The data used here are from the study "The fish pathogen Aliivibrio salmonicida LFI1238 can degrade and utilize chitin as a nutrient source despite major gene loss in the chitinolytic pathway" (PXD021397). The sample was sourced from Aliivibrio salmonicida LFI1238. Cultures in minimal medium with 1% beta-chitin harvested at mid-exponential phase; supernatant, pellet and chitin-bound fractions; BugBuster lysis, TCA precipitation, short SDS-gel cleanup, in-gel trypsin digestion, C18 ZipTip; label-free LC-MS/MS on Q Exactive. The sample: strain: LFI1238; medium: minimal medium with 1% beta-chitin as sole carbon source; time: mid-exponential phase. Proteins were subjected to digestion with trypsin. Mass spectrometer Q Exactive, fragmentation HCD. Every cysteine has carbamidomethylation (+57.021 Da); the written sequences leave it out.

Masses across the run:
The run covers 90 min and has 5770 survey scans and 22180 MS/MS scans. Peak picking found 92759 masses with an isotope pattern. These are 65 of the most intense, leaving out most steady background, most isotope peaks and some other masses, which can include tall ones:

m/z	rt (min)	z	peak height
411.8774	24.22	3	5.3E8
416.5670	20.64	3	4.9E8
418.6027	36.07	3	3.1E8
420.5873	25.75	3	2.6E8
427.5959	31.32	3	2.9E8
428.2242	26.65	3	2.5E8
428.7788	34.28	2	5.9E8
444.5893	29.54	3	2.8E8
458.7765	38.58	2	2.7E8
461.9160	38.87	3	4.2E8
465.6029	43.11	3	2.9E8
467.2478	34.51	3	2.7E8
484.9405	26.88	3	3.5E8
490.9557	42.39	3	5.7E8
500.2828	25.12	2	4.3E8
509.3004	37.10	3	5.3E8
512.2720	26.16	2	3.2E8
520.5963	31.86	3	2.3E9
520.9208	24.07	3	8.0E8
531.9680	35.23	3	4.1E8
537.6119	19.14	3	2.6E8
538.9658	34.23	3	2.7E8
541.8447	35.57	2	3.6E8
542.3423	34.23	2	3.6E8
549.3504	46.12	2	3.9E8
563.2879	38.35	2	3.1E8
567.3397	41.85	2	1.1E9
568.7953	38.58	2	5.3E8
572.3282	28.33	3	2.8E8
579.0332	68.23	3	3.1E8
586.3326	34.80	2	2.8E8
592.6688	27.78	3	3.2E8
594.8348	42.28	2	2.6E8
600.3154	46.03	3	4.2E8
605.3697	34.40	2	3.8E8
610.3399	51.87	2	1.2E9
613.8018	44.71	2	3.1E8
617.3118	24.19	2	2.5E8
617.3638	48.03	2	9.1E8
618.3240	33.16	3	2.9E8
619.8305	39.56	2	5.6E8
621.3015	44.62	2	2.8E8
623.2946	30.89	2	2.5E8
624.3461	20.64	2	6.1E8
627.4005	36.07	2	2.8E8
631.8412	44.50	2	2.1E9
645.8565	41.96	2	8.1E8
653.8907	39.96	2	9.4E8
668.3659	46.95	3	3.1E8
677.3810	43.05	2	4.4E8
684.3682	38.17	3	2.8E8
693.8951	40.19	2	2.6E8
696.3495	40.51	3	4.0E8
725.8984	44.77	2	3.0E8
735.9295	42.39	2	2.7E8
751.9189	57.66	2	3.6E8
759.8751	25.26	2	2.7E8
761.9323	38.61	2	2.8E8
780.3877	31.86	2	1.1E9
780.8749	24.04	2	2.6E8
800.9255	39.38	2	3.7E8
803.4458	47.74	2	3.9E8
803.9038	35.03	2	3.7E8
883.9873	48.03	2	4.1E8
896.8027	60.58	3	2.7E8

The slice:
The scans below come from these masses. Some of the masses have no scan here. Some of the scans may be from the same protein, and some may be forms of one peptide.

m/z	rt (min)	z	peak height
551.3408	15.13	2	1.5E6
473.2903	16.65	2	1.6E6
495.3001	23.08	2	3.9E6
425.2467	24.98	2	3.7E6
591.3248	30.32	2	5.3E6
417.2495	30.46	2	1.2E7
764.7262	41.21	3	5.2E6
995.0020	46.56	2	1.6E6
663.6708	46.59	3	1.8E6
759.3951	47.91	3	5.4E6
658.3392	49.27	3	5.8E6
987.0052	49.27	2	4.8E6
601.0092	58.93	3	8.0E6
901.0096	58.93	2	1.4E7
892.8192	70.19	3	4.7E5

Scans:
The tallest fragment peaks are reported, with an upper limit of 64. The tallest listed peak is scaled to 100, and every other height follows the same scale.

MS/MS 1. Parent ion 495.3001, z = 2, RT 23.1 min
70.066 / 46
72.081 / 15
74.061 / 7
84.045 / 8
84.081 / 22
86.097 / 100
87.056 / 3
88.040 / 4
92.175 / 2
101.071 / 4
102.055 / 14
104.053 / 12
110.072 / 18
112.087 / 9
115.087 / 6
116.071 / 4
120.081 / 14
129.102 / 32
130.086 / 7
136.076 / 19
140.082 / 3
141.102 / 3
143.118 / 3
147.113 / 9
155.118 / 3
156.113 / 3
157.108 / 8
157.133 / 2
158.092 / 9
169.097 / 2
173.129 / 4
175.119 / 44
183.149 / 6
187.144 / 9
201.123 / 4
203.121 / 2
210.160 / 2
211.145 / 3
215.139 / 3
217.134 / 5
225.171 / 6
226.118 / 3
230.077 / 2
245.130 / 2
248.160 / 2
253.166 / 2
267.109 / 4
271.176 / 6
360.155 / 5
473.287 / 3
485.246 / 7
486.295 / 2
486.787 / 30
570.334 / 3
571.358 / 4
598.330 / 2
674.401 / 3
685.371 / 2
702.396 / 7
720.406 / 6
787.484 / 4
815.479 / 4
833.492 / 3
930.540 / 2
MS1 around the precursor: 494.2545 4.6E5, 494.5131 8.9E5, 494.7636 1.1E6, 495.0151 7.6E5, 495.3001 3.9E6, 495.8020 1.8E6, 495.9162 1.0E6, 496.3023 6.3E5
Annotation: [(74.061, "imm(T)"), (86.097, "imm(L/I)"), (104.053, "imm(M)"), (112.087, "imm(R-NH3)"), (157.108, "y1-H2O+"), (158.092, "y1-NH3+"), (175.119, "y1+"), (253.166, "b2-NH3+"), (271.176, "y2-NH3+"), (486.295, "precursor-H2O++"), (486.787, "precursor-NH3++"), (571.358, "b5+"), (674.401, "a6+"), (685.371, "b6-NH3+"), (702.396, "b6+"), (720.406, "y6+"), (787.484, "a7+"), (815.479, "b7+"), (833.492, "y7+")]
Candidate: RLSLTMIR 99%
Protein: DNA-binding protein (VSAL_I1284, B6EK19)

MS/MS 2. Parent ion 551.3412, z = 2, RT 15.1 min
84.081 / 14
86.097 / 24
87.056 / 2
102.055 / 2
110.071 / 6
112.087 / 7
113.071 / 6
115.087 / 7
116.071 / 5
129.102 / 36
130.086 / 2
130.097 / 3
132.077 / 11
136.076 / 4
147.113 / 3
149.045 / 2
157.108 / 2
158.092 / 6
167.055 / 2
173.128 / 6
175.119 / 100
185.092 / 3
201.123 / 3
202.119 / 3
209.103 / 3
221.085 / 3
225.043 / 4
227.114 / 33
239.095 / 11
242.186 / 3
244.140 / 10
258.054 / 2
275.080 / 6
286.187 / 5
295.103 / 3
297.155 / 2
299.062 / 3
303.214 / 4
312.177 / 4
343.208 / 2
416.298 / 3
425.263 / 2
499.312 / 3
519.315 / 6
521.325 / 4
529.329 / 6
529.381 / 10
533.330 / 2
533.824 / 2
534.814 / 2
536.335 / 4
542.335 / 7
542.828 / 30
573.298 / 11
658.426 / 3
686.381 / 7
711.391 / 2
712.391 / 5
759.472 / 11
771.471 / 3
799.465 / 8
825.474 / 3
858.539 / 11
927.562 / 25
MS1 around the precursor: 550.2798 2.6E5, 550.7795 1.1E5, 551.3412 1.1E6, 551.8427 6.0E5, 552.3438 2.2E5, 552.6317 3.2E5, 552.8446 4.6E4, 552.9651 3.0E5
Annotation: [(84.081, "imm(K-NH3)"), (86.097, "imm(L/I)"), (102.055, "imm(E)"), (112.087, "imm(R-NH3)"), (157.108, "y1-H2O+"), (158.092, "y1-NH3+"), (173.128, "internal-VT-CO"), (175.119, "y1+"), (201.123, "internal-VT"), (227.114, "b2-NH3+"), (242.186, "internal-LK"), (244.140, "b2+"), (286.187, "y2-NH3+"), (303.214, "y2+"), (343.208, "b3+"), (416.298, "y3+"), (499.312, "y8-NH3++"), (529.381, "y4+"), (542.335, "precursor-H2O++"), (542.828, "precursor-NH3++"), (573.298, "b5+"), (658.426, "y5+"), (686.381, "b6+"), (759.472, "y6+"), (771.471, "a7+"), (799.465, "b7+"), (858.539, "y7+"), (927.562, "b8+")]
Candidate: SRVTEILKR 99%
Protein: DNA-binding protein (VSAL_I1284, B6EK19)

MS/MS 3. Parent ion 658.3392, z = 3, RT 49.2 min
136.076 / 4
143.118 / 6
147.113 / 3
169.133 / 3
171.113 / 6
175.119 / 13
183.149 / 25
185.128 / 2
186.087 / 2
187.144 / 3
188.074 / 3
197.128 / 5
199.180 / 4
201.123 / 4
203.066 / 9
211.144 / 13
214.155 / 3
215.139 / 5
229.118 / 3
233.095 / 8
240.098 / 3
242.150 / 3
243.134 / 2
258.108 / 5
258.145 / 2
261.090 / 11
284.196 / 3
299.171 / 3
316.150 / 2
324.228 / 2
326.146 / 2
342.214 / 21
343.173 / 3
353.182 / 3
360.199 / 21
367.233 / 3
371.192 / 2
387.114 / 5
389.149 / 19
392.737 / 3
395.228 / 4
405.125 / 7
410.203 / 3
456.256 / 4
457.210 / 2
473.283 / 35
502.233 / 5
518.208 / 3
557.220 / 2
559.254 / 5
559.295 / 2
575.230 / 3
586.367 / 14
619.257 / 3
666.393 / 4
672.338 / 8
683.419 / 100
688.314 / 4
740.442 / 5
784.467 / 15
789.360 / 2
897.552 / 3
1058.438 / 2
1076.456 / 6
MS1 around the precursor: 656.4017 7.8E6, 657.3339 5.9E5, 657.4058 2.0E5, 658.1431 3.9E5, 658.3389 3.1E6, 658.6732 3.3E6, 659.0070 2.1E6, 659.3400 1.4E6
Annotation: [(143.118, "internal-LG-CO"), (171.113, "internal-LG"), (175.119, "y1+"), (183.149, "internal-PI-CO"), (186.087, "internal-GQ"), (187.144, "internal-LT-CO"), (197.128, "internal-LT-H2O"), (201.123, "internal-LS"), (203.066, "internal-SD"), (211.144, "internal-PI"), (214.155, "internal-QL-CO"), (215.139, "internal-LT"), (229.118, "internal-DL"), (233.095, "a2+"), (240.098, "internal-EQ-H2O"), (242.150, "internal-QL"), (258.108, "internal-EQ"), (258.145, "internal-GLS"), (261.090, "b2+"), (284.196, "internal-LGL"), (299.171, "internal-QLG"), (316.150, "internal-LSD"), (324.228, "internal-PIL"), (342.214, "y6++"), (343.173, "y3-NH3+"), (353.182, "internal-EQL-H2O"), (360.199, "y3+"), (371.192, "internal-EQL"), (389.149, "b3+"), (392.737, "y7++"), (405.125, "internal-SDSD"), (456.256, "y4-NH3+"), (473.283, "y4+"), (502.233, "b4+"), (559.254, "b5+"), (586.367, "y5+"), (666.393, "y6-NH3+"), (672.338, "b6+"), (683.419, "y6+"), (784.467, "y7+"), (897.552, "y8+"), (1058.438, "b10-H2O+"), (1076.456, "b10+")]
Candidate: MEQLGLSDSDLTPILGQR 99%
Protein: DNA-binding protein (VSAL_I1284, B6EK19)

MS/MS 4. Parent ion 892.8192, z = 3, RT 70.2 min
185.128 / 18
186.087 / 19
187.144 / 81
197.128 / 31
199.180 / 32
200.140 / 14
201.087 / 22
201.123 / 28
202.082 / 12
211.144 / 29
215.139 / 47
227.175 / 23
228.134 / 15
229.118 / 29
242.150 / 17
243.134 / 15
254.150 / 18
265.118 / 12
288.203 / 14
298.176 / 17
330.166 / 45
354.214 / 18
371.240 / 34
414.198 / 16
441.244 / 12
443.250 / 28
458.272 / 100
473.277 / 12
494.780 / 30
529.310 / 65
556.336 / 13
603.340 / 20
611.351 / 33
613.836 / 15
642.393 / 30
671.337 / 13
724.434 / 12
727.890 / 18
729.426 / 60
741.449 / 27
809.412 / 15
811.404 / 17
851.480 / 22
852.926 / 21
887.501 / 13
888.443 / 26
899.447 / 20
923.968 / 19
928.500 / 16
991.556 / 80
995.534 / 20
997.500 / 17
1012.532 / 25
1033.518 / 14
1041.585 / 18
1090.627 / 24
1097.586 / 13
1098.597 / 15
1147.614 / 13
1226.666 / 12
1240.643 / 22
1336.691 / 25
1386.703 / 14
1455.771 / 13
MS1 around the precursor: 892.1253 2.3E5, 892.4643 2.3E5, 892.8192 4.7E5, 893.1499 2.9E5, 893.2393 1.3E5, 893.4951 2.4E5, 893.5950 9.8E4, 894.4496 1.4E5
Annotation: no assignments
Candidate: unknown

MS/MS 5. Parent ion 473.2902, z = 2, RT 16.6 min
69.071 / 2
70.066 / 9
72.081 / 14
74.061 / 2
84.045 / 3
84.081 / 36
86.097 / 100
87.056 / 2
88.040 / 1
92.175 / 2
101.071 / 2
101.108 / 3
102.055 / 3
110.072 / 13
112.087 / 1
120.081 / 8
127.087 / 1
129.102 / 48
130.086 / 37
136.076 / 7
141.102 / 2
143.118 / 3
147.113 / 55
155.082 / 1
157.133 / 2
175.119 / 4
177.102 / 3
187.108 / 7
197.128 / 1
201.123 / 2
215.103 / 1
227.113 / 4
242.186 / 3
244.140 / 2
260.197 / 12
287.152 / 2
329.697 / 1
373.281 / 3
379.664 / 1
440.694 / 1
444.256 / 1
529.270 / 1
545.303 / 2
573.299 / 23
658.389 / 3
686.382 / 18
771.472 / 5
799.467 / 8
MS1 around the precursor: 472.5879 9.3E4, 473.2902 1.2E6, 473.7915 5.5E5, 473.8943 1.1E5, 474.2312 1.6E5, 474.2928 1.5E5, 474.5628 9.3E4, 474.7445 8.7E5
Relative to scan 2, this peptide measures about 156.10 Da lighter. Shared peaks include scan 2's b2+, b5+, b6+ and b7+. Moved by the same mass: that scan's y2+ to 147.113 (y1+ here), y3+ to 260.197 (y2+ here), y4+ to 373.281 (y3+ here).
Annotation: [(72.081, "imm(V)"), (74.061, "imm(T)"), (84.045, "imm(E-H2O)"), (84.081, "imm(K-NH3)"), (86.097, "imm(L/I)"), (101.108, "imm(K)"), (102.055, "imm(E)"), (112.087, "imm(R-NH3)"), (129.102, "y1-H2O+"), (130.086, "y1-NH3+"), (147.113, "y1+"), (201.123, "internal-VT"), (227.113, "b2-NH3+"), (242.186, "y2-H2O+"), (244.140, "b2+"), (260.197, "y2+"), (287.152, "b5++"), (373.281, "y3+"), (444.256, "b4+"), (545.303, "a5+"), (573.299, "b5+"), (658.389, "a6+"), (686.382, "b6+"), (771.472, "a7+"), (799.467, "b7+")]
Candidate: SRVTEILK 99%
Protein: DNA-binding protein (VSAL_I1284, B6EK19)

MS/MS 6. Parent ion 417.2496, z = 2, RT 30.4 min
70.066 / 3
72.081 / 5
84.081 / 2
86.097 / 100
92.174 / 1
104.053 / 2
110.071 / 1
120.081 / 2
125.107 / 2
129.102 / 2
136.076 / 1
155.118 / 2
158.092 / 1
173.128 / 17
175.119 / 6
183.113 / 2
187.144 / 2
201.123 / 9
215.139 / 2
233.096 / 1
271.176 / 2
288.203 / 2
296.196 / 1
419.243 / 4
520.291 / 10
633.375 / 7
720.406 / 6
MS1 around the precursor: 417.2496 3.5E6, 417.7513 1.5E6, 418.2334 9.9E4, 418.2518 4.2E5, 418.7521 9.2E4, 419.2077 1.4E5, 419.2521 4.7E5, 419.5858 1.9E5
Annotation: [(86.097, "imm(L/I)"), (104.053, "imm(M)"), (158.092, "y1-NH3+"), (173.128, "a2+"), (175.119, "y1+"), (183.113, "b2-H2O+"), (187.144, "internal-LT-CO"), (201.123, "b2+"), (215.139, "internal-LT"), (233.096, "internal-TM"), (271.176, "y2-NH3+"), (288.203, "y2+"), (296.196, "b3-H2O+"), (419.243, "y3+"), (520.291, "y4+"), (633.375, "y5+"), (720.406, "y6+")]
Candidate: LSLTMIR 99%
Protein: DNA-binding protein (VSAL_I1284, B6EK19)

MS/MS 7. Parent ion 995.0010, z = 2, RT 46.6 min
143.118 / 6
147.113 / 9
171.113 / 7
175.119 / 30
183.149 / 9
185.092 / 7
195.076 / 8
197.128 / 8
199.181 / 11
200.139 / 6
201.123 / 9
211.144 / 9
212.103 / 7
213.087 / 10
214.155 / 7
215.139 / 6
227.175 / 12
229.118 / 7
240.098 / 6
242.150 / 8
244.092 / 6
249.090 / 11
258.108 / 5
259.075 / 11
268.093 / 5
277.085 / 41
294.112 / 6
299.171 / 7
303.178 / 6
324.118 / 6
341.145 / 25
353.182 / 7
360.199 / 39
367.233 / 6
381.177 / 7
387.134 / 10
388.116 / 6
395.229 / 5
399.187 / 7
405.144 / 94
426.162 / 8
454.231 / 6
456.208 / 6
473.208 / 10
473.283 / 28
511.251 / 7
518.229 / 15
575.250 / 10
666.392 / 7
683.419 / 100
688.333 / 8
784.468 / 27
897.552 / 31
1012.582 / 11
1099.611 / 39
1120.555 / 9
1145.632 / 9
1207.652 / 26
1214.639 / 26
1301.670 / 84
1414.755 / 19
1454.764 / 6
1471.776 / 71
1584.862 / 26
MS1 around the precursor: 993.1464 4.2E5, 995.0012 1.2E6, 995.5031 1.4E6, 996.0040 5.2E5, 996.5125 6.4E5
Compared with scan 3, this peptide measures about 15.99 Da heavier. Shared peaks include scan 3's y1+, y3+, y4+, y6+, y7+ and y8+. Shifted by that mass: scan 3's b2+ to 277.085, b3+ to 405.144, b4+ to 518.229, b5+ to 575.250, b6+ to 688.333.
Annotation: [(143.118, "internal-LG-CO"), (171.113, "internal-LG"), (175.119, "y1+"), (183.149, "internal-PI-CO"), (197.128, "internal-LT-H2O"), (199.181, "internal-IL-CO"), (201.123, "internal-LS"), (211.144, "internal-PI"), (213.087, "b2-CH4SO+"), (214.155, "internal-QL-CO"), (215.139, "internal-LT"), (227.175, "internal-IL"), (229.118, "internal-DL"), (240.098, "internal-EQ-H2O"), (242.150, "internal-QL"), (249.090, "a2+"), (258.108, "internal-EQ"), (259.075, "b2-H2O+"), (277.085, "b2+"), (299.171, "internal-QLG"), (303.178, "y2+"), (341.145, "b3-CH4SO+"), (360.199, "y3+"), (387.134, "b3-H2O+"), (388.116, "b3-NH3+"), (405.144, "b3+"), (454.231, "b4-CH4SO+"), (473.283, "y4+"), (511.251, "b5-CH4SO+"), (518.229, "b4+"), (575.250, "b5+"), (666.392, "y6-NH3+"), (683.419, "y6+"), (688.333, "b6+"), (784.468, "y7+"), (897.552, "y8+"), (1012.582, "y9+"), (1099.611, "y10+"), (1214.639, "y11+"), (1301.670, "y12+"), (1414.755, "y13+"), (1471.776, "y14+"), (1584.862, "y15+")]
Candidate: M[Oxidation]EQLGLSDSDLTPILGQR 99%
Protein: DNA-binding protein (VSAL_I1284, B6EK19)

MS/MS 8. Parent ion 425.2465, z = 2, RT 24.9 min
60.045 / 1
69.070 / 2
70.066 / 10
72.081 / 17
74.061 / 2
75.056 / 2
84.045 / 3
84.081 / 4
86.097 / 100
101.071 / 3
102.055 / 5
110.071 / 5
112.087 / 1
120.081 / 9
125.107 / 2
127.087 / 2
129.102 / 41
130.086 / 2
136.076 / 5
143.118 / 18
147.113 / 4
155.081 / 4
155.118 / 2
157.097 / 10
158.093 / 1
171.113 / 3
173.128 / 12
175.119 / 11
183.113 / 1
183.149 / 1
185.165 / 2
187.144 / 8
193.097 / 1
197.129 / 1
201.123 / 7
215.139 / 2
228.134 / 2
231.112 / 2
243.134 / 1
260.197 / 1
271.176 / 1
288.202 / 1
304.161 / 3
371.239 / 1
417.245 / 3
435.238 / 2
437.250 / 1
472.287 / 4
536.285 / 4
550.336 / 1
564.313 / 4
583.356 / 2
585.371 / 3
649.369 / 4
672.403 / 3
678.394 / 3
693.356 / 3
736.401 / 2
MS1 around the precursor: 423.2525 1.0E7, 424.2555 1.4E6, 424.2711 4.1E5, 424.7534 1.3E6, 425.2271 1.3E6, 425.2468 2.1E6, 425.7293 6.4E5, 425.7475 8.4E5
Against scan 6, this peptide measures about 15.99 Da heavier. The peaks in common include scan 6's b2+, y1+ and y2+. Moved by the same mass: that scan's y3+ to 435.238, y4+ to 536.285, y5+ to 649.369, y6+ to 736.401.
Annotation: [(60.045, "imm(S)"), (74.061, "imm(T)"), (86.097, "imm(L/I)"), (112.087, "imm(R-NH3)"), (158.093, "y1-NH3+"), (173.128, "a2+"), (175.119, "y1+"), (183.113, "b2-H2O+"), (187.144, "internal-LT-CO"), (197.129, "internal-LT-H2O"), (201.123, "b2+"), (215.139, "internal-LT"), (271.176, "y2-NH3+"), (288.202, "y2+"), (371.239, "y3-CH4SO+"), (435.238, "y3+"), (472.287, "y4-CH4SO+"), (536.285, "y4+"), (585.371, "y5-CH4SO+"), (649.369, "y5+"), (672.403, "y6-CH4SO+"), (736.401, "y6+")]
Candidate: LSLTM[Oxidation]IR 99%
Protein: DNA-binding protein (VSAL_I1284, B6EK19)

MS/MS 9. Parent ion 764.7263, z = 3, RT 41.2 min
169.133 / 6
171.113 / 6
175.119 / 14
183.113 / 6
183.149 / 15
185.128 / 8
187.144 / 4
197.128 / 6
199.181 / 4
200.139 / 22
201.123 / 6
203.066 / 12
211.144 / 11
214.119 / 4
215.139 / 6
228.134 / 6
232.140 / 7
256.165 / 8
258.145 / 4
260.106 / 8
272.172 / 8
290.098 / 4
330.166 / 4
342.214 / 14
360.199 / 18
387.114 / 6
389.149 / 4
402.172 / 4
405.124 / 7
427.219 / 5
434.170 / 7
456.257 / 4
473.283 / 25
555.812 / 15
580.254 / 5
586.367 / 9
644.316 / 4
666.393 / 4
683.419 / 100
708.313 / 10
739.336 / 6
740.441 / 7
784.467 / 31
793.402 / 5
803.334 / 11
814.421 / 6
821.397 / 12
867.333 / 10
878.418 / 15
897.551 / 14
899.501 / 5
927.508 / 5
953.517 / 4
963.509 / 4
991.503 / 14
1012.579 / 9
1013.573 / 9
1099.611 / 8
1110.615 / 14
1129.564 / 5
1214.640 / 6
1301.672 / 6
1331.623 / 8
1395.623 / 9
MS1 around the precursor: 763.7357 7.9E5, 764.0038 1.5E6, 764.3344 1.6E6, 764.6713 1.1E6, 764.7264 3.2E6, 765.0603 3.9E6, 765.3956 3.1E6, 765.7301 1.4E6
Relative to scan 7, this peptide measures about 303.17 Da heavier. Shared peaks include that scan's y4+, y6+, y7+, y8+, y9+, y10+, y11+ and y12+. Moved by the same mass: that scan's b2+ to 580.254 (b4+ here), b3+ to 708.313 (b5+ here), b4+ to 821.397 (b6+ here), b5+ to 878.418 (b7+ here), b6+ to 991.503 (b8+ here).
Annotation: [(171.113, "internal-LG"), (175.119, "y1+"), (183.113, "internal-LS-H2O"), (183.149, "internal-PI-CO"), (187.144, "internal-LT-CO"), (197.128, "internal-LT-H2O"), (201.123, "internal-LS"), (203.066, "internal-SD"), (211.144, "internal-PI"), (215.139, "internal-LT"), (258.145, "internal-GLS"), (290.098, "internal-SDS"), (330.166, "internal-DLT"), (342.214, "y6++"), (360.199, "y3+"), (405.124, "internal-SDSD"), (427.219, "internal-DLTP"), (456.257, "y4-NH3+"), (473.283, "y4+"), (580.254, "b4+"), (586.367, "y5+"), (644.316, "b5-CH4SO+"), (666.393, "y6-NH3+"), (683.419, "y6+"), (708.313, "b5+"), (784.467, "y7+"), (793.402, "a6+"), (814.421, "b7-CH4SO+"), (821.397, "b6+"), (878.418, "b7+"), (897.551, "y8+"), (927.508, "b8-CH4SO+"), (963.509, "a8+"), (991.503, "b8+"), (1012.579, "y9+"), (1013.573, "y9+ isotope"), (1099.611, "y10+"), (1129.564, "b10-CH4SO+"), (1214.640, "y11+"), (1301.672, "y12+"), (1331.623, "b12-CH4SO+"), (1395.623, "b12+")]
Candidate: FRM[Oxidation]EQLGLSDSDLTPILGQR 99%
Protein: DNA-binding protein (VSAL_I1284, B6EK19)

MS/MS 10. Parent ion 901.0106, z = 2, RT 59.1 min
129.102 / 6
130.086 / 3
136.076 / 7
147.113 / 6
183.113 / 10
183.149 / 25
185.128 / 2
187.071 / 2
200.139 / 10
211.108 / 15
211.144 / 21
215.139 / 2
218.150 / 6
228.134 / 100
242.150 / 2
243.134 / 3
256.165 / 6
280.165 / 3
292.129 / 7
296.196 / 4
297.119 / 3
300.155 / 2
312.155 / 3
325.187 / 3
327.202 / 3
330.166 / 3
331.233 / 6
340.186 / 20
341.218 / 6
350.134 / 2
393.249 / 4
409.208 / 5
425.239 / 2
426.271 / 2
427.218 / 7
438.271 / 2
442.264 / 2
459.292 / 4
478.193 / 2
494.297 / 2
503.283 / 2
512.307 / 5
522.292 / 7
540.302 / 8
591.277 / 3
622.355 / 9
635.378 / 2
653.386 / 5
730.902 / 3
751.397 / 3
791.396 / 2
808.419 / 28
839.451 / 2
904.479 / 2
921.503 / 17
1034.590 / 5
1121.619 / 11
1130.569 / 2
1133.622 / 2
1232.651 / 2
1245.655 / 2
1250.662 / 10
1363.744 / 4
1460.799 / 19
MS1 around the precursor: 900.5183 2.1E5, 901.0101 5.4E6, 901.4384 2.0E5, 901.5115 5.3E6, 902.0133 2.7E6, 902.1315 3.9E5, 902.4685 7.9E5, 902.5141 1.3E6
Annotation: [(129.102, "y1-H2O+"), (130.086, "y1-NH3+"), (136.076, "imm(Y)"), (147.113, "y1+"), (183.149, "internal-IP-CO"), (185.128, "internal-LA"), (187.071, "internal-GE"), (200.139, "a2+"), (211.108, "b2-NH3+"), (211.144, "internal-IP"), (215.139, "internal-LE-CO"), (218.150, "y2+"), (228.134, "b2+"), (242.150, "internal-QL"), (243.134, "internal-LE"), (292.129, "internal-YQ"), (300.155, "internal-IGE"), (312.155, "internal-LES-H2O"), (325.187, "internal-NIP"), (330.166, "internal-LES"), (331.233, "y3+"), (340.186, "internal-PLE"), (341.218, "b3+"), (350.134, "internal-GEY"), (427.218, "internal-PLES"), (438.271, "b4+"), (442.264, "y4-NH3+"), (459.292, "y4+"), (478.193, "internal-GEYQ"), (540.302, "internal-PLESL"), (622.355, "y5+"), (653.386, "internal-PLESLI"), (730.902, "y13++"), (751.397, "y6+"), (791.396, "y7-NH3+"), (808.419, "y7+"), (904.479, "y8-NH3+"), (921.503, "y8+"), (1034.590, "y9+"), (1121.619, "y10+"), (1232.651, "y11-H2O+"), (1250.662, "y11+"), (1363.744, "y12+"), (1460.799, "y13+")]
Candidate: LNIPLESLIGEYQLAK 99%
Protein: DNA-binding protein (VSAL_I1284, B6EK19)

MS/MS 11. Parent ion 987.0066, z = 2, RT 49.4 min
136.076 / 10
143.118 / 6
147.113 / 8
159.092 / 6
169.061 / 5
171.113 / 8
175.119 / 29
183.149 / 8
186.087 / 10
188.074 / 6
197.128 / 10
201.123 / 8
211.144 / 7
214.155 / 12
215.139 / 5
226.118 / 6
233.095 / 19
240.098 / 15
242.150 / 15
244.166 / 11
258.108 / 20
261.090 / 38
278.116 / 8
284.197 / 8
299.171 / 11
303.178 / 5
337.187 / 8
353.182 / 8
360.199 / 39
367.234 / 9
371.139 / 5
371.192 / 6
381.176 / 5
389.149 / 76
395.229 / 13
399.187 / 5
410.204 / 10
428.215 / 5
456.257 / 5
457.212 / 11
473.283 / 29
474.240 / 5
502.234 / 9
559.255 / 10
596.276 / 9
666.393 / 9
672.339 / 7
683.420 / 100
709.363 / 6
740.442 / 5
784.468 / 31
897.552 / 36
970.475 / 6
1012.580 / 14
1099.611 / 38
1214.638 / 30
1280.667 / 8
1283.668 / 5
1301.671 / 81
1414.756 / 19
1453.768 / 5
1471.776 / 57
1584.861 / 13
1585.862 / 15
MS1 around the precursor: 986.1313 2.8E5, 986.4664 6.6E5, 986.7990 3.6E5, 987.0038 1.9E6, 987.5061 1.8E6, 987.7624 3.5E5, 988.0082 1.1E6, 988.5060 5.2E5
Same neutral mass as scan 3, at another charge and at about the same time. The peaks in common include scan 3's b5+, b6+, y1+, y3+, y4+, y6+, y7+ and y8+.
Annotation: [(143.118, "internal-LG-CO"), (171.113, "internal-LG"), (175.119, "y1+"), (183.149, "internal-PI-CO"), (186.087, "internal-GQ"), (197.128, "internal-LT-H2O"), (201.123, "internal-LS"), (211.144, "internal-PI"), (214.155, "internal-QL-CO"), (215.139, "internal-LT"), (233.095, "a2+"), (240.098, "internal-EQ-H2O"), (242.150, "internal-QL"), (258.108, "internal-EQ"), (261.090, "b2+"), (284.197, "internal-LGL"), (299.171, "internal-QLG"), (303.178, "y2+"), (353.182, "internal-EQL-H2O"), (360.199, "y3+"), (371.139, "b3-H2O+"), (371.192, "internal-EQL"), (389.149, "b3+"), (428.215, "internal-EQLG"), (456.257, "y4-NH3+"), (473.283, "y4+"), (474.240, "a4+"), (502.234, "b4+"), (559.255, "b5+"), (666.393, "y6-NH3+"), (672.339, "b6+"), (683.420, "y6+"), (784.468, "y7+"), (897.552, "y8+"), (1012.580, "y9+"), (1099.611, "y10+"), (1214.638, "y11+"), (1283.668, "y12-H2O+"), (1301.671, "y12+"), (1414.756, "y13+"), (1453.768, "y14-H2O+"), (1471.776, "y14+"), (1584.861, "y15+"), (1585.862, "y15+ isotope")]
Candidate: MEQLGLSDSDLTPILGQR 99%
Protein: DNA-binding protein (VSAL_I1284, B6EK19)

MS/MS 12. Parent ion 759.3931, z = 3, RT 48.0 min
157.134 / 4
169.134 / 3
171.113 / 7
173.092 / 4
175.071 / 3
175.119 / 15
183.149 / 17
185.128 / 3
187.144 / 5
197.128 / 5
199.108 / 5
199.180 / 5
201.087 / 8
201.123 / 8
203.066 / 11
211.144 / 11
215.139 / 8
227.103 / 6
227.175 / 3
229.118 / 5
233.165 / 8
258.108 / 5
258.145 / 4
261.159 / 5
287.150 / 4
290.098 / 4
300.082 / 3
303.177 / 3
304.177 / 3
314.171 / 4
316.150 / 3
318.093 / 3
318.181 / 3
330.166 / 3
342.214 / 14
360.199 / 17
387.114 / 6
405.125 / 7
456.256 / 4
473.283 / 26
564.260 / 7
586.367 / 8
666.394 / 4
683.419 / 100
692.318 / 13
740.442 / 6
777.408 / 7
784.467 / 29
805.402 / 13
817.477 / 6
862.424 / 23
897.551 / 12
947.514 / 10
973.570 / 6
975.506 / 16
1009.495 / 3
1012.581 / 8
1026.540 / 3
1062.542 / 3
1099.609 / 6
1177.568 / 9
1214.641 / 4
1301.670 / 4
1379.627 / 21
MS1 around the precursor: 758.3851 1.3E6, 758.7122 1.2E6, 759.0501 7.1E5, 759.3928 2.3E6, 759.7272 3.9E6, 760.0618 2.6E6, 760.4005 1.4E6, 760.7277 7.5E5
Relative to scan 9, the neutral mass is about 16.00 Da lighter. Shared peaks include that scan's y6+, y6++, y7+, y8+, y9+, y10+, y11+ and y12+. Moved by the same mass: scan 9's b4+ to 564.260, b5+ to 692.318, b6+ to 805.402, b7+ to 862.424, b8+ to 975.506.
Annotation: [(171.113, "internal-LG"), (175.071, "internal-SD-CO"), (175.119, "y1+"), (183.149, "internal-PI-CO"), (187.144, "internal-LT-CO"), (197.128, "internal-LT-H2O"), (199.108, "internal-TP"), (199.180, "internal-IL-CO"), (201.123, "internal-LS"), (203.066, "internal-SD"), (211.144, "internal-PI"), (215.139, "internal-LT"), (227.175, "internal-IL"), (229.118, "internal-DL"), (258.108, "internal-EQ"), (258.145, "internal-GLS"), (287.150, "b2-NH3+"), (290.098, "internal-SDS"), (300.082, "internal-DSD-H2O"), (303.177, "y2+"), (304.177, "b2+"), (316.150, "internal-LSD"), (318.093, "internal-DSD"), (330.166, "internal-DLT"), (342.214, "y6++"), (360.199, "y3+"), (405.125, "internal-SDSD"), (456.256, "y4-NH3+"), (473.283, "y4+"), (564.260, "b4+"), (586.367, "y5+"), (666.394, "y6-NH3+"), (683.419, "y6+"), (692.318, "b5+"), (777.408, "a6+"), (784.467, "y7+"), (805.402, "b6+"), (862.424, "b7+"), (897.551, "y8+"), (947.514, "a8+"), (975.506, "b8+"), (1012.581, "y9+"), (1062.542, "b9+"), (1099.609, "y10+"), (1177.568, "b10+"), (1214.641, "y11+"), (1301.670, "y12+"), (1379.627, "b12+")]
Candidate: FRMEQLGLSDSDLTPILGQR 99%
Protein: DNA-binding protein (VSAL_I1284, B6EK19)

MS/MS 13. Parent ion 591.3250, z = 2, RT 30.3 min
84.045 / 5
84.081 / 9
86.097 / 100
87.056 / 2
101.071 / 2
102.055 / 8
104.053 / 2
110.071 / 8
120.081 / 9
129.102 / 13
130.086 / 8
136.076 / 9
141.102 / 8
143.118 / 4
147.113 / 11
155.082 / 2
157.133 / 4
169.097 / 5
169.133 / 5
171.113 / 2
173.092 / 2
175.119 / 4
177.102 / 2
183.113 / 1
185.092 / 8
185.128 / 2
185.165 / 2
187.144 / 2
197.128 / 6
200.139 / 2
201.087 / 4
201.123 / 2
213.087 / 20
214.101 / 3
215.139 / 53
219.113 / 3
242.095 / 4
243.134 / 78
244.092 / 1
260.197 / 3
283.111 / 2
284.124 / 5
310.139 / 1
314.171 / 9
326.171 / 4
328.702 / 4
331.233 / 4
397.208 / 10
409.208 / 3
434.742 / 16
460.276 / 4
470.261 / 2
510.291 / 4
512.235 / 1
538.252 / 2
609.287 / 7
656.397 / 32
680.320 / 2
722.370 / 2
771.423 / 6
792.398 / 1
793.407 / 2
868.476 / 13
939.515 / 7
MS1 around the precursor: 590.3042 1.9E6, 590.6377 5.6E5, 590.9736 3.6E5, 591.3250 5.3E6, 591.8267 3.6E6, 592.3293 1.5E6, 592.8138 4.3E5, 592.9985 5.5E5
Annotation: [(84.045, "imm(E-H2O)"), (84.081, "imm(K-NH3)"), (86.097, "imm(L/I)"), (102.055, "imm(E)"), (129.102, "y1-H2O+"), (130.086, "y1-NH3+"), (141.102, "internal-AP-CO"), (147.113, "y1+"), (157.133, "internal-AI-CO"), (169.097, "internal-AP"), (169.133, "internal-PV-CO"), (173.092, "internal-EA-CO"), (185.092, "internal-PD-CO"), (185.128, "internal-AI"), (197.128, "internal-PV"), (201.087, "internal-EA"), (213.087, "internal-PD"), (215.139, "a2+"), (243.134, "b2+"), (260.197, "y2+"), (284.124, "internal-APD"), (310.139, "internal-PDP"), (314.171, "b3+"), (326.171, "internal-PVE"), (328.702, "y6++"), (331.233, "y3+"), (397.208, "internal-PVEA"), (409.208, "internal-PDPV"), (434.742, "y8++"), (460.276, "y4+"), (470.261, "y9++"), (510.291, "internal-PVEAI"), (538.252, "internal-PDPVE"), (609.287, "internal-PDPVEA"), (656.397, "y6+"), (722.370, "b7+"), (771.423, "y7+"), (868.476, "y8+"), (939.515, "y9+")]
Candidate: IEAPDPVEAIK 99%
Protein: DNA-binding protein (VSAL_I1284, B6EK19)

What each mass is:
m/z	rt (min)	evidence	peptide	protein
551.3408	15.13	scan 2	SRVTEILKR	DNA-binding protein (B6EK19)
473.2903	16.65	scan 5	SRVTEILK	DNA-binding protein (B6EK19)
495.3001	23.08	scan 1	RLSLTMIR	DNA-binding protein (B6EK19)
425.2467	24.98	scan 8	LSLTM[Oxidation]IR	DNA-binding protein (B6EK19)
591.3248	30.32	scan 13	IEAPDPVEAIK	DNA-binding protein (B6EK19)
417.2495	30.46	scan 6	LSLTMIR	DNA-binding protein (B6EK19)
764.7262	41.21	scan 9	FRM[Oxidation]EQLGLSDSDLTPILGQR	DNA-binding protein (B6EK19)
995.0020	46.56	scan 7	M[Oxidation]EQLGLSDSDLTPILGQR	DNA-binding protein (B6EK19)
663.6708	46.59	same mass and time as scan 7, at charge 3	M[Oxidation]EQLGLSDSDLTPILGQR	DNA-binding protein (B6EK19)
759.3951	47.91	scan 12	FRMEQLGLSDSDLTPILGQR	DNA-binding protein (B6EK19)
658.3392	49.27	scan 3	MEQLGLSDSDLTPILGQR	DNA-binding protein (B6EK19)
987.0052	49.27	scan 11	MEQLGLSDSDLTPILGQR	DNA-binding protein (B6EK19)
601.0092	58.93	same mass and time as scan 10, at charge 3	LNIPLESLIGEYQLAK	DNA-binding protein (B6EK19)
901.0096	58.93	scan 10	LNIPLESLIGEYQLAK	DNA-binding protein (B6EK19)
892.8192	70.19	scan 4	unknown	-

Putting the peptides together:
- Scans 1, 2, 3, 5, 6, 7, 8, 9, 10, 11, 12 and 13: 8 peptides of DNA-binding protein (VSAL_I1284, B6EK19). These scans cover residues 55-94, 97-104 and 110-125 of its 125 residues.